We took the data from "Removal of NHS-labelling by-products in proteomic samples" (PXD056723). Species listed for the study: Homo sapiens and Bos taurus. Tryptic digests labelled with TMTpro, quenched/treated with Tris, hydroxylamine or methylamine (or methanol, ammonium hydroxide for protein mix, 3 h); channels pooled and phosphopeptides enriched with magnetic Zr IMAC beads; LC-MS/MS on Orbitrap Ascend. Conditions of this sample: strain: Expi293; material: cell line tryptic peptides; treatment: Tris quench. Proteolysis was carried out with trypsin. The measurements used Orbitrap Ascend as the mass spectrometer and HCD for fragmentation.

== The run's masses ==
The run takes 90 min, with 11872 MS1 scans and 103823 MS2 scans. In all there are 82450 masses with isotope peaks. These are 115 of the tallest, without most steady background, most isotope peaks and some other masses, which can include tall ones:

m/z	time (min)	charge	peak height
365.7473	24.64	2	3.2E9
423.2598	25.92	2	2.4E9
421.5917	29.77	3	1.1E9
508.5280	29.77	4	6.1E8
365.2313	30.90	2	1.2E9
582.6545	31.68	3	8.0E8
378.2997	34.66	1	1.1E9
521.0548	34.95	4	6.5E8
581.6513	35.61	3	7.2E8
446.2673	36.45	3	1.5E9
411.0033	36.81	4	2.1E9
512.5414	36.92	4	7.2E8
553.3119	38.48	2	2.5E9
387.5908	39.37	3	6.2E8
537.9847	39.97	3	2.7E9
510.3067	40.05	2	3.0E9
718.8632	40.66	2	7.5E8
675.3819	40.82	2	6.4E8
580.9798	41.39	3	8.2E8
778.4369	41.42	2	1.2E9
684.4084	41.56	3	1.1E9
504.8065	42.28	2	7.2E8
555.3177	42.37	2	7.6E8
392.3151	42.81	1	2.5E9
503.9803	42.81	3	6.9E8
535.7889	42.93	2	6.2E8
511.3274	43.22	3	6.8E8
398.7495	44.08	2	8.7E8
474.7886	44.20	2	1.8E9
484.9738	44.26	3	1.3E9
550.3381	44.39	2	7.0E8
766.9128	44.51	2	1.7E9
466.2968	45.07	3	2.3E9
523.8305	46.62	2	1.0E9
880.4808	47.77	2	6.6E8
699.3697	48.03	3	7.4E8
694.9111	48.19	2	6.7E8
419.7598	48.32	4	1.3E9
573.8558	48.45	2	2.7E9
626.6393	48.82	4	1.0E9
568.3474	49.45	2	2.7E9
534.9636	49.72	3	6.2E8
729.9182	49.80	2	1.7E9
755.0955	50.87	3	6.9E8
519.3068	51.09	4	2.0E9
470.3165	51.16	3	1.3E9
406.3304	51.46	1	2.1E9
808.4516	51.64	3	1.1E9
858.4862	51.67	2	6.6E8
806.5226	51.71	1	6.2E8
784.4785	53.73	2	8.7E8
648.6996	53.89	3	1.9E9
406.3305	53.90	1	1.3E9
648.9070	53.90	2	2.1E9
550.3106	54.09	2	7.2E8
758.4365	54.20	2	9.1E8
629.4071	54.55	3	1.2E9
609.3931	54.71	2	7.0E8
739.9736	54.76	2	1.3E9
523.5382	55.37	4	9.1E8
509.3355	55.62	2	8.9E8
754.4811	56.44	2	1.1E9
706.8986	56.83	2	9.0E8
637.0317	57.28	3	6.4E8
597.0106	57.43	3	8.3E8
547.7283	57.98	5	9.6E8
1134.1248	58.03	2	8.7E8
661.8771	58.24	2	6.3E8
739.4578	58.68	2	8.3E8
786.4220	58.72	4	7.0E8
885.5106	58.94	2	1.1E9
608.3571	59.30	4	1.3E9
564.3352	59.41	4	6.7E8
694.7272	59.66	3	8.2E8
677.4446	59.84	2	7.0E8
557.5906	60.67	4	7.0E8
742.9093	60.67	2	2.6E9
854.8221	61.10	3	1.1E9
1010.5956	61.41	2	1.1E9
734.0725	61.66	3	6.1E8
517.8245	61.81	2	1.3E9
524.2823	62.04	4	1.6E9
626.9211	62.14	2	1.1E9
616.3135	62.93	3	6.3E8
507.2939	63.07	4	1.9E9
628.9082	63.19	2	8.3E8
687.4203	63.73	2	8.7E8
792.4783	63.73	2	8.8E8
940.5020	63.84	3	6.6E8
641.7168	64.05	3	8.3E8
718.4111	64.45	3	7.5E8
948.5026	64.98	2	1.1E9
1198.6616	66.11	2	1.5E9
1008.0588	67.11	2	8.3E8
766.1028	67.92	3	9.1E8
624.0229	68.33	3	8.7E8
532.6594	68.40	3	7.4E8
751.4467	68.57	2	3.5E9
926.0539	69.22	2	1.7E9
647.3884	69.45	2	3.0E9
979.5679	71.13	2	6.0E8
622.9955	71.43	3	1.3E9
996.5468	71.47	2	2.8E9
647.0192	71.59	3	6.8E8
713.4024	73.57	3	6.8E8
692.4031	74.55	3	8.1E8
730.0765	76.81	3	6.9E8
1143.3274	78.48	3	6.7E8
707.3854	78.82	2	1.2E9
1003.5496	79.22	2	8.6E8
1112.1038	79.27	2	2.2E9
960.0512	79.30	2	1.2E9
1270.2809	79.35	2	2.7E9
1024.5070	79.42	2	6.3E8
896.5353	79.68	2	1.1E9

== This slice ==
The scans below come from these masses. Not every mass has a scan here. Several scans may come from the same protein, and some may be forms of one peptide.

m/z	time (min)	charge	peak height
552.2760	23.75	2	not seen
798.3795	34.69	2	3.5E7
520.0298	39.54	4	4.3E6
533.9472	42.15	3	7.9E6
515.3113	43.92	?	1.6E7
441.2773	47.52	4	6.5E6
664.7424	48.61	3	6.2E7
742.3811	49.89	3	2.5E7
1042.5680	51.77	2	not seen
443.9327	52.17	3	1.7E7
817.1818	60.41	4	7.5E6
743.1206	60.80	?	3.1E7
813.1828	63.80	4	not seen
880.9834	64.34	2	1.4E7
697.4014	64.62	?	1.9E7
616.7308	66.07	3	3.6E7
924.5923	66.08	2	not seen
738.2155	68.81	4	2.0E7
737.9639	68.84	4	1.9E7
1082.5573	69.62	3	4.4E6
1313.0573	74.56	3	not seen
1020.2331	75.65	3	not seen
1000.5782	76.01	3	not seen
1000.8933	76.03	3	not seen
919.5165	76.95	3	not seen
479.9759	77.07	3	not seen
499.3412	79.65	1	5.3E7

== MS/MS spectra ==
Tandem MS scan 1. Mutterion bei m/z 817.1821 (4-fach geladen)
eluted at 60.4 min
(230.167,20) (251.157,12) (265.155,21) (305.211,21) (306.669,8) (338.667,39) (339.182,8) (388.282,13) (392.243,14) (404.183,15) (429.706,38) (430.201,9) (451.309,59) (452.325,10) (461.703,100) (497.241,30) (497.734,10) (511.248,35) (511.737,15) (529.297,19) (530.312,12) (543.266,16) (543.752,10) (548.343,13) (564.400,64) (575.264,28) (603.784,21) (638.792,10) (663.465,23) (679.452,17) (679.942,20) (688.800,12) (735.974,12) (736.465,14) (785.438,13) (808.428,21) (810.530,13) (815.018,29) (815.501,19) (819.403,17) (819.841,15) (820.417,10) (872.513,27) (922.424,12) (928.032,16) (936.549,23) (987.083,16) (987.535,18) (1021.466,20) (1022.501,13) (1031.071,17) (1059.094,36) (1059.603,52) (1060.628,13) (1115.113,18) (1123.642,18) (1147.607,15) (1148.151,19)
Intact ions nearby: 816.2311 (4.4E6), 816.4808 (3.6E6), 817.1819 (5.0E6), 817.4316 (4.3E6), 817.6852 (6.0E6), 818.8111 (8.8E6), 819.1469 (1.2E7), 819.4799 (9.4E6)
Plausible peptides:
1) (tmtpro)-SHM(ox)MDVQGSTQDSAIK(tmtpro)DFVLK(tmtpro) (leaning)
2) (tmtpro)-SHMM(ox)DVQGSTQDSAIK(tmtpro)DFVLK(tmtpro) (doubtful)
Fragment annotation (top candidate): b2(2+) at 265.155, cleaved tag at 305.211, b3(2+) at 338.667, b1 at 392.243, b4(2+) at 404.183, y1 at 451.309, b5(2+) at 461.703, b6(2+) at 511.248, b2 at 529.297, y2 at 564.400, b7(2+) at 575.264, b8(2+) at 603.784, b9-NH3(2+) at 638.792, y3 at 663.465, b10-H2O(2+) at 688.800, y7(2+) at 735.974, y4 at 810.530, y9(2+) at 815.018, b17(3+) at 819.403, y10(2+) at 872.513, b5 at 922.424, y11-NH3(2+) at 928.032, y11(2+) at 936.549, y12(2+) at 987.083, b6 at 1021.466, y14(2+) at 1059.094, y14(2+)+i at 1059.603

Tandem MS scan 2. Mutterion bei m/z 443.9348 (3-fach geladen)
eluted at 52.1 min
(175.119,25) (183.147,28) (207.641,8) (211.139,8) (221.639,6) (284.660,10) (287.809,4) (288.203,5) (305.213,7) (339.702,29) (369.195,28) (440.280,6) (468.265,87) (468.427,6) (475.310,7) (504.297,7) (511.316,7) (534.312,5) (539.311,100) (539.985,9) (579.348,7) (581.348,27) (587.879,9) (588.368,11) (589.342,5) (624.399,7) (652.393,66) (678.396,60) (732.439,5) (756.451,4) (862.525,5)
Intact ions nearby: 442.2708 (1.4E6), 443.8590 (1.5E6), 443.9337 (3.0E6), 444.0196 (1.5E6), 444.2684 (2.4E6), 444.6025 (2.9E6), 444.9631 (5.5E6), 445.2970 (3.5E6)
Plausible peptides:
1) (tmtpro)-YALPLVGHR (confident)
Fragment annotation: y1 at 175.119, cleaved tag at 305.213, y6(2+) at 339.702, y3 at 369.195, a1 at 440.280, y4 at 468.265, a2 at 511.316, b2 at 539.311, y5 at 581.348, a3 at 624.399, b3 at 652.393, y6 at 678.396, b5 at 862.525

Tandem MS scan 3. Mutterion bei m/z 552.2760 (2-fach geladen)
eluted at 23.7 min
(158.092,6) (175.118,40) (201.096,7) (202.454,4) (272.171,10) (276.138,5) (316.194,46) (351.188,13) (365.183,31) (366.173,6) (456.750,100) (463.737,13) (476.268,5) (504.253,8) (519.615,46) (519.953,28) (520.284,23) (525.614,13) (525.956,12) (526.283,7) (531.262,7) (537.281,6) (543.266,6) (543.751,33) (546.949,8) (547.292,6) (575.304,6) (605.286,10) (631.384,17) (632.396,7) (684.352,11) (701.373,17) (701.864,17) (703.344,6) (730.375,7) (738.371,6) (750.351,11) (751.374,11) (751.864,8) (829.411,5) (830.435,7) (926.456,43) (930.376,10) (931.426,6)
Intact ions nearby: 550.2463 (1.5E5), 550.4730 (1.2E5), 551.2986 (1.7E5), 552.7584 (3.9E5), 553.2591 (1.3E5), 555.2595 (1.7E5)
Plausible peptides: not identified

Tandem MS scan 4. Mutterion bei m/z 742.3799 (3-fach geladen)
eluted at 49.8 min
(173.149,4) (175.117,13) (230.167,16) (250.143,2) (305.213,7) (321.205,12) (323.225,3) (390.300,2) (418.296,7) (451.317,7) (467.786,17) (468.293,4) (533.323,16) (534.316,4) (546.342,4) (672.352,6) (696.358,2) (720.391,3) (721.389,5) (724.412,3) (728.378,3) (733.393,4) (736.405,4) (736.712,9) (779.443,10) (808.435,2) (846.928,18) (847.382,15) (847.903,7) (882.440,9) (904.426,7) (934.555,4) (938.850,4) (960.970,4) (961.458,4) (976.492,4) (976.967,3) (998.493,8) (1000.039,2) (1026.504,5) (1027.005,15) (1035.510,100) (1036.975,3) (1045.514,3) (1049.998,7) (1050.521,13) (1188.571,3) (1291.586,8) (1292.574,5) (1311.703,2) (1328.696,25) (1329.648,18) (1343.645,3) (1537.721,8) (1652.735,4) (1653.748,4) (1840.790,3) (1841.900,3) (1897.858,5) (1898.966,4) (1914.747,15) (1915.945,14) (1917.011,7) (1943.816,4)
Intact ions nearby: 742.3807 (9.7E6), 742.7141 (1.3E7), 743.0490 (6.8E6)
Plausible peptides:
1) (tmtpro)-IDYGEYMDK(tmtpro)NNVR (confident)
Fragment annotation: y1 at 175.117, cleaved tag at 305.213, a1 at 390.300, b1 at 418.296, y5(2+) at 467.786, b2 at 533.323, y8(2+) at 672.352, y9-NH3(2+) at 728.378, parent-NH3(3+) at 736.712, y11(2+) at 846.928, b5 at 882.440, y12(2+) at 904.426, b11(2+) at 976.492, b6 at 1045.514, b8 at 1291.586

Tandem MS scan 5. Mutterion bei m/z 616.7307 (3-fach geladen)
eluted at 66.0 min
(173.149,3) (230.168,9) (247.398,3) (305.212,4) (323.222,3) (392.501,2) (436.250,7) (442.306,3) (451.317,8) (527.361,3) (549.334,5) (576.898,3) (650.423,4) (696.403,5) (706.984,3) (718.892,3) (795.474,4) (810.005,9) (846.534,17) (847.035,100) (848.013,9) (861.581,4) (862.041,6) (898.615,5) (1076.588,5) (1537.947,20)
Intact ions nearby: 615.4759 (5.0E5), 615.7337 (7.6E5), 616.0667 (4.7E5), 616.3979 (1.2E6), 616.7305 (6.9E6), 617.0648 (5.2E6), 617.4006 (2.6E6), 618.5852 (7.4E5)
Plausible peptides:
1) (tmtpro)-MIFVGIK(tmtpro)K(tmtpro) (confident)
Fragment annotation: cleaved tag at 305.212, b1 at 436.250, y2(2+) at 442.306, y1 at 451.317, y4(2+) at 527.361, b2 at 549.334, y5(2+) at 576.898, y6(2+) at 650.423, b3 at 696.403, y7(2+) at 706.984, b4 at 795.474

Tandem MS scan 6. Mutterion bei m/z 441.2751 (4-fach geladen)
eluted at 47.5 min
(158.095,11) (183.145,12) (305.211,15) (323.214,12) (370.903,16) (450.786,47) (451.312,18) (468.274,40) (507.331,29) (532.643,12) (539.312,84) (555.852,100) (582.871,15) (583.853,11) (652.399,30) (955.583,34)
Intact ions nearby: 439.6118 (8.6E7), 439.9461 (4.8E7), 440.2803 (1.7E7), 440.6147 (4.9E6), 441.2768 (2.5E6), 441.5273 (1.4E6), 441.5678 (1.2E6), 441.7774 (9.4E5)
Relative to scan 2, the neutral mass is about 432.29 Da heavier. Shared peaks include scan 2's b2 and b3. Moved by the same mass, divided by the ion's charge: scan 2's y6(2+) to 555.852 (y7(2+) here).
Plausible peptides:
1) (tmtpro)-YALPLVGHRK(tmtpro) (confident)
Fragment annotation: cleaved tag at 305.211, y7(3+) at 370.903, y5(2+) at 450.786, y1 at 451.312, b1 at 468.274, y6(2+) at 507.331, b2 at 539.312, y7(2+) at 555.852, b3 at 652.399

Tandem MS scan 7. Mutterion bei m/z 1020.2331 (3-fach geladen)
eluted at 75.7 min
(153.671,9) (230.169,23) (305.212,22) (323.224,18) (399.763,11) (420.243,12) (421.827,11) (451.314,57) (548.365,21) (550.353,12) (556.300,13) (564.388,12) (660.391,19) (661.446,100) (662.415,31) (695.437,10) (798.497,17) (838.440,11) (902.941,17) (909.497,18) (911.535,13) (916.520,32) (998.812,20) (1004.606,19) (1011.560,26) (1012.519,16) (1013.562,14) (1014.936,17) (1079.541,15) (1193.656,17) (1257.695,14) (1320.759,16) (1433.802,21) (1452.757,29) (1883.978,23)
Plausible peptides:
1) (tmtpro)-NLQQQYLQINQEITELHPLK(tmtpro) (fairly confident)
Fragment annotation: cleaved tag at 305.212, y4(2+) at 399.763, y1 at 451.314, b3 at 660.391, y3 at 661.446, b5 at 916.520, y19(2+) at 1320.759, b9 at 1433.802

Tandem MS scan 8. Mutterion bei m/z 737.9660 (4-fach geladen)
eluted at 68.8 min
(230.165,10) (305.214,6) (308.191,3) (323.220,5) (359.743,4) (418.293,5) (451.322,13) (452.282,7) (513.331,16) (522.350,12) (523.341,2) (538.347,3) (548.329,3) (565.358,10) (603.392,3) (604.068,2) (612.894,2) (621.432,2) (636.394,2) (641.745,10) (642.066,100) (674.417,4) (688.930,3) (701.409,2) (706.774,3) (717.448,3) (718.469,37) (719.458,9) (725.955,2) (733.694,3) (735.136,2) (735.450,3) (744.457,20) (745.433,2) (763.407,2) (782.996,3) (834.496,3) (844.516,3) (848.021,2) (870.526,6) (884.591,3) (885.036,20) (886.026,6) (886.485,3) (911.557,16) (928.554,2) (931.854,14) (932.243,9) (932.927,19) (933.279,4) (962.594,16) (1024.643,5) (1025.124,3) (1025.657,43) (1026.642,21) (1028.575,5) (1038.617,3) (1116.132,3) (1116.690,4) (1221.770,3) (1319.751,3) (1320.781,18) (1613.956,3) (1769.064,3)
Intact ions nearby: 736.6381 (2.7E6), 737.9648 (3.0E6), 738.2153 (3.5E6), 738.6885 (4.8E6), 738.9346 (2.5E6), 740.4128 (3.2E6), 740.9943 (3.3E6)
Plausible peptides:
1) (tmtpro)-IANILK(tmtpro)DK(tmtpro)DPPIPVAK(tmtpro) (confident)
Fragment annotation: int. PPI at 308.191, y4(2+) at 359.743, b1 at 418.293, y1 at 451.322, y7(2+) at 513.331, y2 at 522.350, int. K(tmtpro)D at 548.329, b9(3+) at 642.066, b10(3+) at 674.417, b7(2+) at 688.930, b11(3+) at 706.774, y4 at 718.469, parent-NH3(4+) at 733.694, b12(3+) at 744.457, y10(2+) at 844.516, b9(2+) at 962.594, y7 at 1025.657, y14-H2O(2+) at 1221.770

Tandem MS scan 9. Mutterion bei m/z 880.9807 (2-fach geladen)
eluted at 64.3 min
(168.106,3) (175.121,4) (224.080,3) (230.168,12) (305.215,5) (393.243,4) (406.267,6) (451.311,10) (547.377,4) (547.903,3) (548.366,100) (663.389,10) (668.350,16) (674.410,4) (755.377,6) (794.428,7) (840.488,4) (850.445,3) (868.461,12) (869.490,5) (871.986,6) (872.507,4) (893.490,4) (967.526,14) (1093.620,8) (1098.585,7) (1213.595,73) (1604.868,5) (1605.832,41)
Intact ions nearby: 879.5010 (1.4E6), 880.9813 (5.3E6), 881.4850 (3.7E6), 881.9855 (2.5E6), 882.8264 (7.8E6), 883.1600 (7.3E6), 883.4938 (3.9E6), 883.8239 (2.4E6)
Plausible peptides:
1) (tmtpro)-TFDSIVMDPK(tmtpro) (confident)
Fragment annotation: y1 at 451.311, y2 at 548.366, y3 at 663.389, b3 at 668.350, b4 at 755.377, y4 at 794.428, b5-H2O at 850.445, b5 at 868.461, parent-H2O(2+) at 871.986, y5 at 893.490, b6 at 967.526, y7 at 1093.620, b7 at 1098.585, b8 at 1213.595

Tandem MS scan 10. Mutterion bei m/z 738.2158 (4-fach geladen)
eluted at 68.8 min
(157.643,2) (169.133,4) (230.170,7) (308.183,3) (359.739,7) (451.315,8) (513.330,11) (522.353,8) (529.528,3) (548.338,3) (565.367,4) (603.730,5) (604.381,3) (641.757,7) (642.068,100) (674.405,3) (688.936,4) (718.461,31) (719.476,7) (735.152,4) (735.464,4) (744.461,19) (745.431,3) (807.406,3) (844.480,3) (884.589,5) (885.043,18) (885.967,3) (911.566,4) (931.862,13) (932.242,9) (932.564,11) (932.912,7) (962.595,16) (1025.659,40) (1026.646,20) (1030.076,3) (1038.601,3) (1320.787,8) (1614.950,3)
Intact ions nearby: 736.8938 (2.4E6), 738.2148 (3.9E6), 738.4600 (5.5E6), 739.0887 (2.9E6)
Plausible peptides:
1) (tmtpro)-IANILK(tmtpro)DK(tmtpro)DPPIPVAK(tmtpro) picked at isotope +1 (fairly confident)
Fragment annotation: y4(2+) at 359.739, y1 at 451.315, y7(2+) at 513.330, y2 at 522.353, b8(3+) at 603.730, b9(3+) at 642.068, b7(2+) at 688.936, b12(3+) at 744.461, b9(2+) at 962.595, y7 at 1025.659

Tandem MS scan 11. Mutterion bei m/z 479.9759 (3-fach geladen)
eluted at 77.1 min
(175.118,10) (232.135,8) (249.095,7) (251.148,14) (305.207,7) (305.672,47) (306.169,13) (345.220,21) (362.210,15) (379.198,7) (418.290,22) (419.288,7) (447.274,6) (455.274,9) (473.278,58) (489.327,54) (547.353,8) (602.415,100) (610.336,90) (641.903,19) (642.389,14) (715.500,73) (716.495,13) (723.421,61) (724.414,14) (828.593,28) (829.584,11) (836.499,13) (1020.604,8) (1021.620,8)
Plausible peptides:
1) (tmtpro)-LALILHQLGR (confident)
Fragment annotation: y1 at 175.118, y2 at 232.135, int. LH at 251.148, y5(2+) at 305.672, y3 at 345.220, y6(2+) at 362.210, b1 at 418.290, y4 at 473.278, b2 at 489.327, b7(2+) at 547.353, b3 at 602.415, y5 at 610.336, b4 at 715.500, y6 at 723.421, b5 at 828.593, y7 at 836.499, y9 at 1020.604

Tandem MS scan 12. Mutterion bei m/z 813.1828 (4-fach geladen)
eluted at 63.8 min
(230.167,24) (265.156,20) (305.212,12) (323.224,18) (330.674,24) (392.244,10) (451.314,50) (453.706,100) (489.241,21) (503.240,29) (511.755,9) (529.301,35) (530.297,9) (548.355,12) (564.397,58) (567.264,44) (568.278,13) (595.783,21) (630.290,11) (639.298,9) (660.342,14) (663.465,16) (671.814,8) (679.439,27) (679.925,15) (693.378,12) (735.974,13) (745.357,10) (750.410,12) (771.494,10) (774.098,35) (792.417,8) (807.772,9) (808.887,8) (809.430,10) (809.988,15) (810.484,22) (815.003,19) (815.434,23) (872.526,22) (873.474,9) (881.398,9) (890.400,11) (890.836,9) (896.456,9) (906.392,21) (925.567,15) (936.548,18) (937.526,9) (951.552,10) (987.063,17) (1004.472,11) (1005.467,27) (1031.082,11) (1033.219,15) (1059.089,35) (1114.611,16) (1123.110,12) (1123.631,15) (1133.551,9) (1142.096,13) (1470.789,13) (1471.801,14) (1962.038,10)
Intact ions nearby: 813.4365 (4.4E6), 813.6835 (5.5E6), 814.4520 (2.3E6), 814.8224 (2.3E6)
Plausible peptides:
1) (tmtpro)-SHMMDVQGSTQDSAIK(tmtpro)DFVLK(tmtpro) (confident)
Fragment annotation: b2(2+) at 265.156, cleaved tag at 305.212, b3(2+) at 330.674, b1 at 392.244, y1 at 451.314, b5(2+) at 453.706, b6(2+) at 503.240, b2 at 529.301, y2 at 564.397, b7(2+) at 567.264, b8(2+) at 595.783, b9-H2O(2+) at 630.290, b9(2+) at 639.298, b3 at 660.342, y3 at 663.465, y6(2+) at 679.439, y7(2+) at 735.974, y8(2+) at 771.494, y9(2+) at 815.003, y10(2+) at 872.526, b14-H2O(2+) at 881.398, b14(2+) at 890.400, b5 at 906.392, y5 at 925.567, y11(2+) at 936.548, y12(2+) at 987.063, b6 at 1005.467, y14(2+) at 1059.089, y15-NH3(2+) at 1114.611, y15(2+) at 1123.110, b7 at 1133.551

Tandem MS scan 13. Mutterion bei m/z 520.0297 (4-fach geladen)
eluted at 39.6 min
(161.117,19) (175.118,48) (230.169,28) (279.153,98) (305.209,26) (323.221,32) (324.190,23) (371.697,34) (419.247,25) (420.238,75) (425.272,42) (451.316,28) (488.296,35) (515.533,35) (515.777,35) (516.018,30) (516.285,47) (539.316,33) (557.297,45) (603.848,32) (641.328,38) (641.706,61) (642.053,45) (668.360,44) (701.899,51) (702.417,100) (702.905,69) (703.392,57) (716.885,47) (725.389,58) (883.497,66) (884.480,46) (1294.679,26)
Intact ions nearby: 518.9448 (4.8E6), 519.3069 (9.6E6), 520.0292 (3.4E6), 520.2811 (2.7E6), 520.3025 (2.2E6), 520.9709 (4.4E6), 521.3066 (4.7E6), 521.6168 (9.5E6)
Plausible peptides:
1) (tmtpro)-DHANEELDELK(tmtpro)R (confident)
Fragment annotation: y1 at 175.118, b2(2+) at 279.153, b4(2+) at 371.697, b1 at 420.238, y4(2+) at 425.272, parent-H2O(4+) at 515.533, parent-NH3(4+) at 515.777, b2 at 557.297, y7(2+) at 603.848, y8(2+) at 668.360, y9-NH3(2+) at 716.885, y9(2+) at 725.389

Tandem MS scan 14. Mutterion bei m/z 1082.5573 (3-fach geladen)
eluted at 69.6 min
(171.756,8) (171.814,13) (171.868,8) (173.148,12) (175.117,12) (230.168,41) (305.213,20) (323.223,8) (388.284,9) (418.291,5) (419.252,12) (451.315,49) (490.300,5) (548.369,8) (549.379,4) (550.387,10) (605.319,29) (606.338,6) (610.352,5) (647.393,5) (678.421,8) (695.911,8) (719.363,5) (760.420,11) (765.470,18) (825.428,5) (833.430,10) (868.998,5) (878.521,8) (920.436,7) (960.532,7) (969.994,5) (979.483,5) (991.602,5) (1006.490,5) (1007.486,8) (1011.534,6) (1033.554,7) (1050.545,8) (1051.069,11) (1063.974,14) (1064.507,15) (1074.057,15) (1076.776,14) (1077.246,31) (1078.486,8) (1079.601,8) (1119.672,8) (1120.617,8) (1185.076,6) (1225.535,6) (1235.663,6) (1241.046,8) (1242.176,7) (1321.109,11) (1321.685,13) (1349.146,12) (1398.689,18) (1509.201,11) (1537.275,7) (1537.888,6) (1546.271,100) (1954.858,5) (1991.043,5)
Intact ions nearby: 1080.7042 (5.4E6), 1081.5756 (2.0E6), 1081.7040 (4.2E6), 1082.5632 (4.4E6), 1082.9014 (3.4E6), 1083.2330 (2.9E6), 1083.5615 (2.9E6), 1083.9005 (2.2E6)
Plausible peptides:
1) (tmtpro)-NADNNSSAFTALSEERDQLLSQVK(tmtpro) (confident)
Fragment annotation: cleaved tag at 305.213, b1 at 419.252, y1 at 451.315, b2 at 490.300, y2 at 550.387, b3 at 605.319, y9(2+) at 695.911, b4 at 719.363, y4 at 765.470, b6 at 920.436, y14(2+) at 960.532, b16(2+) at 1006.490, b7 at 1007.486

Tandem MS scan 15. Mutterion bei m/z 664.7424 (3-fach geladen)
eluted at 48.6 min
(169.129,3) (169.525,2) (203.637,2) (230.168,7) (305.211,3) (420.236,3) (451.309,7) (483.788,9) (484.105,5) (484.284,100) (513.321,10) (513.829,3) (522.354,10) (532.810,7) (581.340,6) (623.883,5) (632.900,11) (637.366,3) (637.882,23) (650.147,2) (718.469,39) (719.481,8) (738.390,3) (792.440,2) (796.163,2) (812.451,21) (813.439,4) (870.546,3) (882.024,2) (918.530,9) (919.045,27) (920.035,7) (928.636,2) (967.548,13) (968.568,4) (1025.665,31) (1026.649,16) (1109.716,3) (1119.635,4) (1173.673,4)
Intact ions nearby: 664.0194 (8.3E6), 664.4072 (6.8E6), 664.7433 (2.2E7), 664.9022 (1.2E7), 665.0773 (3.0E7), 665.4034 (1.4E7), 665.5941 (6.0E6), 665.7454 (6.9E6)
Against scan 8, this peptide measures about 956.63 Da lighter. The peaks in common include that scan's y2, y4 and y7. Shifted by that mass, divided by the ion's charge: that scan's b9(2+) to 484.284 (b3(2+) here).
Plausible peptides:
1) (tmtpro)-DK(tmtpro)DPPIPVAK(tmtpro) (confident)
Fragment annotation: cleaved tag at 305.211, b1 at 420.236, y1 at 451.309, b3(2+) at 484.284, y2 at 522.354, b4(2+) at 532.810, b5(2+) at 581.340, b6(2+) at 637.882, y4 at 718.469, b3 at 967.548, y7 at 1025.665

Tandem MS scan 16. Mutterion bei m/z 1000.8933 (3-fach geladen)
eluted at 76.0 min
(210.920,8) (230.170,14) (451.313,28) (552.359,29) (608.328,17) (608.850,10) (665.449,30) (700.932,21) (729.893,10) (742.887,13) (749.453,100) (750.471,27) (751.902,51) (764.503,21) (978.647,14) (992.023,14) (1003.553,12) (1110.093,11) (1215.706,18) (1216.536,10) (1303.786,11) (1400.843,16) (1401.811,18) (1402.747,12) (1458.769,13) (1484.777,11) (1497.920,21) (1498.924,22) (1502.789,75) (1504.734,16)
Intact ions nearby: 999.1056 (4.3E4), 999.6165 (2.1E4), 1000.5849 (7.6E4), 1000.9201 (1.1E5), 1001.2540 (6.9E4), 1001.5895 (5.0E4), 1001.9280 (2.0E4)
Plausible peptides:
1) (tmtpro)-VREVSQPDWTPPPEVTLVLTK(tmtpro) picked at isotope +1 (fairly confident)
Fragment annotation: y1 at 451.313, y2 at 552.359, b8(2+) at 608.328, y3 at 665.449, y10(2+) at 700.932, b10-H2O(2+) at 742.887, y11(2+) at 749.453, b10(2+) at 751.902, y4 at 764.503, y6 at 978.647, b17-NH3(2+) at 1110.093, y9 at 1303.786, y10 at 1400.843, b10-H2O at 1484.777, y11 at 1497.920, y11+i at 1498.924, b10 at 1502.789

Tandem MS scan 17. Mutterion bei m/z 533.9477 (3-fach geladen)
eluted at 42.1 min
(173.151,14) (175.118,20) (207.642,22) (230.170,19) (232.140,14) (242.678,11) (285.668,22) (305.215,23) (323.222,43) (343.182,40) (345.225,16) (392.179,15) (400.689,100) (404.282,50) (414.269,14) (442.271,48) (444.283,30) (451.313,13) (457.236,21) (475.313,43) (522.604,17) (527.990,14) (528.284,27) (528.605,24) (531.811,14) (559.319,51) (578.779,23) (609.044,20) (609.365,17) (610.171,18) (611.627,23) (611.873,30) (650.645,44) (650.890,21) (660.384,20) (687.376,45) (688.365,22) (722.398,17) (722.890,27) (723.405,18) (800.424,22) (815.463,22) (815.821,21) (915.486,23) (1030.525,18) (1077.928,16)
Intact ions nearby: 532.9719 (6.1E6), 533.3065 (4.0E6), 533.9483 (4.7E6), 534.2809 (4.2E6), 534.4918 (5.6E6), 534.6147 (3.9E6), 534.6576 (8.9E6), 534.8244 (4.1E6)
Plausible peptides:
1) (tmtpro)-HQDDLQDVIGR (confident)
Fragment annotation: y1 at 175.118, y2 at 232.140, b2(2+) at 285.668, cleaved tag at 305.215, b3(2+) at 343.182, y3 at 345.225, b4-NH3(2+) at 392.179, b1 at 442.271, b5(2+) at 457.236, y5 at 559.319, b7(2+) at 578.779, y6 at 687.376, parent(2+) at 800.424, y8 at 915.486, y9 at 1030.525

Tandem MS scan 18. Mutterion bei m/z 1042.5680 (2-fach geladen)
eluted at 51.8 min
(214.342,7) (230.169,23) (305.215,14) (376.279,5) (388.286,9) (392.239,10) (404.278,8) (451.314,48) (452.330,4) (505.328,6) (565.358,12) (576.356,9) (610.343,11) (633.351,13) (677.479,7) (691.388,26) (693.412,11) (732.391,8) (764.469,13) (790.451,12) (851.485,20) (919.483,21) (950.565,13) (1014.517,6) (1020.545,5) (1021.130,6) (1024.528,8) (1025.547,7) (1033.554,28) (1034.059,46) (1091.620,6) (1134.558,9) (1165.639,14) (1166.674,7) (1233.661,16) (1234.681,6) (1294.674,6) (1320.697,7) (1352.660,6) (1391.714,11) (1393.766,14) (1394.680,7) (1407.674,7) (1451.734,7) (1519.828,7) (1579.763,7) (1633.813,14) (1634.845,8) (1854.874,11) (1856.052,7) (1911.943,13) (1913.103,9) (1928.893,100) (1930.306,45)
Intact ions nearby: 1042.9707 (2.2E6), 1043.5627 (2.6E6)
Plausible peptides:
1) (tmtpro)-SLADVESQVSAQNK(tmtpro) (confident)
Fragment annotation: b1 at 392.239, y1 at 451.314, b2 at 505.328, y2 at 565.358, b3 at 576.356, b4 at 691.388, y3 at 693.412, y4 at 764.469, b5 at 790.451, y5 at 851.485, b6 at 919.483, y6 at 950.565, parent-H2O(2+) at 1033.554, parent-NH3(2+) at 1034.059, y8 at 1165.639, b9 at 1233.661, y9 at 1294.674, b10 at 1320.697, b11 at 1391.714, y10 at 1393.766, b13 at 1633.813

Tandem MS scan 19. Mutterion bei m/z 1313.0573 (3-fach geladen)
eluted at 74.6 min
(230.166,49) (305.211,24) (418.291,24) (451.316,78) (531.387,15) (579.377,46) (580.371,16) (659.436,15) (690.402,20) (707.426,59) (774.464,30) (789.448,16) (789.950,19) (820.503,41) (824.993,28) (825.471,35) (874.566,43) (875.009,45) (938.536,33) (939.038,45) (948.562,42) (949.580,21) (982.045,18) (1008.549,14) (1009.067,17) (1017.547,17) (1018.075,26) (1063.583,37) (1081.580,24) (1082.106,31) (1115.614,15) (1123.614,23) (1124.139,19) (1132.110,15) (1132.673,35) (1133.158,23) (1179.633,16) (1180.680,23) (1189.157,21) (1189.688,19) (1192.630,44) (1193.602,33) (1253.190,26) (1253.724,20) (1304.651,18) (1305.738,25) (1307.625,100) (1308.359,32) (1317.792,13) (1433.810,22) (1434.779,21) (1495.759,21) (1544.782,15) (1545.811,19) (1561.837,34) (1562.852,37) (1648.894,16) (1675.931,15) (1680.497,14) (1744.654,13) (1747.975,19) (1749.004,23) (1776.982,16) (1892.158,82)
Plausible peptides:
1) (tmtpro)-LLQDK(tmtpro)NEQAVQSAQTIQQLEDQLQQK(tmtpro) (confident)
Fragment annotation: cleaved tag at 305.211, b1 at 418.291, y1 at 451.316, b2 at 531.387, y2 at 579.377, b3 at 659.436, y3-NH3 at 690.402, y3 at 707.426, b4 at 774.464, b8(2+) at 789.448, b8(2+)+i at 789.950, y4 at 820.503, b9(2+) at 824.993, b11(2+) at 938.536, b11(2+)+i at 939.038, y5 at 948.562, b12(2+) at 982.045, b13-H2O(2+) at 1008.549, b13-NH3(2+) at 1009.067, y6 at 1063.583, b14(2+) at 1081.580, b15-NH3(2+) at 1123.614, b15(2+) at 1132.110, y7 at 1192.630, y8 at 1305.738, y9 at 1433.810, y10-NH3 at 1544.782, y10 at 1561.837, y10+i at 1562.852, b10 at 1747.975

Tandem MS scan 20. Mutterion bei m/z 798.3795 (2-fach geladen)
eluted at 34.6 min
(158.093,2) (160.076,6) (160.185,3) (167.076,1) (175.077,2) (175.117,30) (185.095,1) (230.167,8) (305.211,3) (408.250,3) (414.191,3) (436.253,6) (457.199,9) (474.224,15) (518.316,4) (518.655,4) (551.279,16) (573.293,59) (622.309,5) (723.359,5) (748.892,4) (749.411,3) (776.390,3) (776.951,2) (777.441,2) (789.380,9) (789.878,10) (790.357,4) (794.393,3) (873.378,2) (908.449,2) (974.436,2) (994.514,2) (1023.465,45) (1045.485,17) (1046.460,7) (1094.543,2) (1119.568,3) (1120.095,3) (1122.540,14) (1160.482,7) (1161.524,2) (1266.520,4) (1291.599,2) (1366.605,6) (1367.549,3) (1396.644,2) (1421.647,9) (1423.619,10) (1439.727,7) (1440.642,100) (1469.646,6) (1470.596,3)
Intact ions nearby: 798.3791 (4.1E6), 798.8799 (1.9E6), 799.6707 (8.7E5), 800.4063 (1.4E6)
Plausible peptides:
1) (tmtpro)-MDATANDVPSDR (confident)
Fragment annotation: y1-NH3 at 158.093, y1 at 175.117, cleaved tag at 305.211, a1 at 408.250, b1 at 436.253, y4-NH3 at 457.199, y4 at 474.224, b2 at 551.279, y5 at 573.293, b3 at 622.309, b4 at 723.359, b5-H2O at 776.390, parent-H2O(2+) at 789.380, parent-NH3(2+) at 789.878, b5 at 794.393, b6 at 908.449, y9 at 974.436, b7 at 1023.465, y10 at 1045.485, a8 at 1094.543, b8 at 1122.540, b11 at 1421.647

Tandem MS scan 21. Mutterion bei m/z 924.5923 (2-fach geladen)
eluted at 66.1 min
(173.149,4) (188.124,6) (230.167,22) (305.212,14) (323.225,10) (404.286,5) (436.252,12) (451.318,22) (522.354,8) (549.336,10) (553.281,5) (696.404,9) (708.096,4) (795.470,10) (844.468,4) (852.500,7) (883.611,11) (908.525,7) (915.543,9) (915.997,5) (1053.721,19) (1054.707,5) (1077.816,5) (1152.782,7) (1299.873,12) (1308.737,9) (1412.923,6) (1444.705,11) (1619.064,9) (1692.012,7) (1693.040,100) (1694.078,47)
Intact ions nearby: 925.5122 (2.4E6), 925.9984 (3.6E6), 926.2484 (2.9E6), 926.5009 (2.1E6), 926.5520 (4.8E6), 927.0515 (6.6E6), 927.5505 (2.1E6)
The same neutral mass as scan 5, at another charge and at about the same time. The peaks in common include scan 5's b1, b2, b3, b4 and y1.
Plausible peptides:
1) (tmtpro)-MIFVGIK(tmtpro)K(tmtpro) (confident)
Fragment annotation: cleaved tag at 305.212, b1 at 436.252, y1 at 451.318, b2 at 549.336, b3 at 696.404, b4 at 795.470, b5 at 852.500, y2 at 883.611, y4 at 1053.721, y5 at 1152.782

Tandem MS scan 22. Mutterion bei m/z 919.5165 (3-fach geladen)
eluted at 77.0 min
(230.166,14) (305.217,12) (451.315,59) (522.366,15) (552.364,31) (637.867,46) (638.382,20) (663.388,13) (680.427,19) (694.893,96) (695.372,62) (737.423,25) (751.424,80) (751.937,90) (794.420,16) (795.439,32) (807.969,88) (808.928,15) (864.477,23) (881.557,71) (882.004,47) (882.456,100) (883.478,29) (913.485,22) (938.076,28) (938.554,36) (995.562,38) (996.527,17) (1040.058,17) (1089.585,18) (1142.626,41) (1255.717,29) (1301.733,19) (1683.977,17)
Plausible peptides:
1) (tmtpro)-RQATTIIADNIIFLSDQTK(tmtpro) (fairly confident)
Fragment annotation: y1 at 451.315, y2 at 552.364, b9(2+) at 637.867, y3-NH3 at 663.388, y3 at 680.427, b10(2+) at 694.893, b11(2+) at 751.424, y4 at 795.439, b12(2+) at 807.969, y5-H2O at 864.477, y6 at 995.562, y7 at 1142.626, y8 at 1255.717

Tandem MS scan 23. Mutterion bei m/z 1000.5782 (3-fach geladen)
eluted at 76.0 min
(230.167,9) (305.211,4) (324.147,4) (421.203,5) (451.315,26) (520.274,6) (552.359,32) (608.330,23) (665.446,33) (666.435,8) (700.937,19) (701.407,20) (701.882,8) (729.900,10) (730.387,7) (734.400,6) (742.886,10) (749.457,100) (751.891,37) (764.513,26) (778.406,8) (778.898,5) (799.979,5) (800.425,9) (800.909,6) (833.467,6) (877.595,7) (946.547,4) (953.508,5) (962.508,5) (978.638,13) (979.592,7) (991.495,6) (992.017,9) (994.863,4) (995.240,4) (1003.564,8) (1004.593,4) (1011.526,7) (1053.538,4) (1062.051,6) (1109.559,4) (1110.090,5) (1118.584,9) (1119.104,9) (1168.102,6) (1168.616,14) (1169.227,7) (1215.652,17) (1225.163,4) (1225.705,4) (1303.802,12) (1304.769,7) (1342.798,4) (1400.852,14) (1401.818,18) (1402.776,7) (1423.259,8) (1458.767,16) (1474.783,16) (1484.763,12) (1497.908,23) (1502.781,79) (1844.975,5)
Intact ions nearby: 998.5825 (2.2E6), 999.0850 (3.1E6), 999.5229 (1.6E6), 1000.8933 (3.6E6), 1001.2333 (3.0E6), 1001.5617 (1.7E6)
Plausible peptides:
1) (tmtpro)-VREVSQPDWTPPPEVTLVLTK(tmtpro) (fairly confident)
Fragment annotation: cleaved tag at 305.211, int. PPPE at 421.203, y1 at 451.315, int. PPPEV at 520.274, y2 at 552.359, b8(2+) at 608.330, y3 at 665.446, y10(2+) at 700.937, b10-H2O(2+) at 742.886, y11(2+) at 749.457, b10(2+) at 751.891, y4 at 764.513, y12(2+) at 799.979, b11(2+) at 800.425, y5 at 877.595, y6 at 978.638, b6 at 1003.564, b15(2+) at 1011.526, b16-NH3(2+) at 1053.538, b16(2+) at 1062.051, b17(2+) at 1118.584, b8 at 1215.652, y9 at 1303.802, y10 at 1400.852, a10 at 1474.783, b10-H2O at 1484.763, y11 at 1497.908, b10 at 1502.781

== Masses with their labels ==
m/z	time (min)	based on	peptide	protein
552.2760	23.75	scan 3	not assigned	-
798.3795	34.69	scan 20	(tmtpro)-MDATANDVPSDR	PDIA4
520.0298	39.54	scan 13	(tmtpro)-DHANEELDELK(tmtpro)R	GOLGB1
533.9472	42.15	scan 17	(tmtpro)-HQDDLQDVIGR	TATDN1
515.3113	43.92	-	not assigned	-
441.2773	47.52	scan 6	(tmtpro)-YALPLVGHRK(tmtpro)	PDIA4
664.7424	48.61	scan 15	(tmtpro)-DK(tmtpro)DPPIPVAK(tmtpro)	PDIA4
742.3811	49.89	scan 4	(tmtpro)-IDYGEYMDK(tmtpro)NNVR	SSBP1
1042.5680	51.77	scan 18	(tmtpro)-SLADVESQVSAQNK(tmtpro)	GOLGB1
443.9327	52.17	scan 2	(tmtpro)-YALPLVGHR	PDIA4
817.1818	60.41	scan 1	(tmtpro)-SHM(ox)MDVQGSTQDSAIK(tmtpro)DFVLK(tmtpro) (site uncertain)	PDIA4
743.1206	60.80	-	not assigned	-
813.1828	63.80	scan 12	(tmtpro)-SHMMDVQGSTQDSAIK(tmtpro)DFVLK(tmtpro)	PDIA4
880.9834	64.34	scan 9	(tmtpro)-TFDSIVMDPK(tmtpro)	PDIA4
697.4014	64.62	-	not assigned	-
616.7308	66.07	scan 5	(tmtpro)-MIFVGIK(tmtpro)K(tmtpro)	CYCS
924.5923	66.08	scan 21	(tmtpro)-MIFVGIK(tmtpro)K(tmtpro)	CYCS
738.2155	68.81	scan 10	(tmtpro)-IANILK(tmtpro)DK(tmtpro)DPPIPVAK(tmtpro) picked at isotope +1	PDIA4
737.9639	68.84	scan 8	(tmtpro)-IANILK(tmtpro)DK(tmtpro)DPPIPVAK(tmtpro)	PDIA4
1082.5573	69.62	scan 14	(tmtpro)-NADNNSSAFTALSEERDQLLSQVK(tmtpro)	GOLGB1
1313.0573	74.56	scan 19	(tmtpro)-LLQDK(tmtpro)NEQAVQSAQTIQQLEDQLQQK(tmtpro)	GOLGB1
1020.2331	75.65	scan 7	(tmtpro)-NLQQQYLQINQEITELHPLK(tmtpro)	GOLGB1
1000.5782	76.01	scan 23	(tmtpro)-VREVSQPDWTPPPEVTLVLTK(tmtpro)	PDIA4
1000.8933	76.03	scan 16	(tmtpro)-VREVSQPDWTPPPEVTLVLTK(tmtpro) picked at isotope +1	PDIA4
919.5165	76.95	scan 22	(tmtpro)-RQATTIIADNIIFLSDQTK(tmtpro)	SSBP1
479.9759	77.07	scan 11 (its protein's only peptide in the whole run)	(tmtpro)-LALILHQLGR	TTC7B (rests on one peptide)
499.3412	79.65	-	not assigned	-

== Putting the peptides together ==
- Scans 1, 2, 6, 8, 9, 10, 12, 15, 16, 20 and 23: 8 peptides of Protein disulfide-isomerase A4 (PDIA4, P13667). These scans cover residues 104-119, 164-184, 371-401, 534-543 and 583-594 of its 645 residues.
- Scans 4 and 22: 2 peptides of Single-stranded DNA-binding protein, mitochondrial (SSBP1, Q04837). These scans cover residues 114-145 of its 148 residues.
- Scans 7, 13, 14, 18 and 19: 5 peptides of Golgin subfamily B member 1 (GOLGB1, Q14789). These scans cover residues 405-430, 731-754, 1519-1532, 2748-2759 and 2899-2918 of its 3259 residues.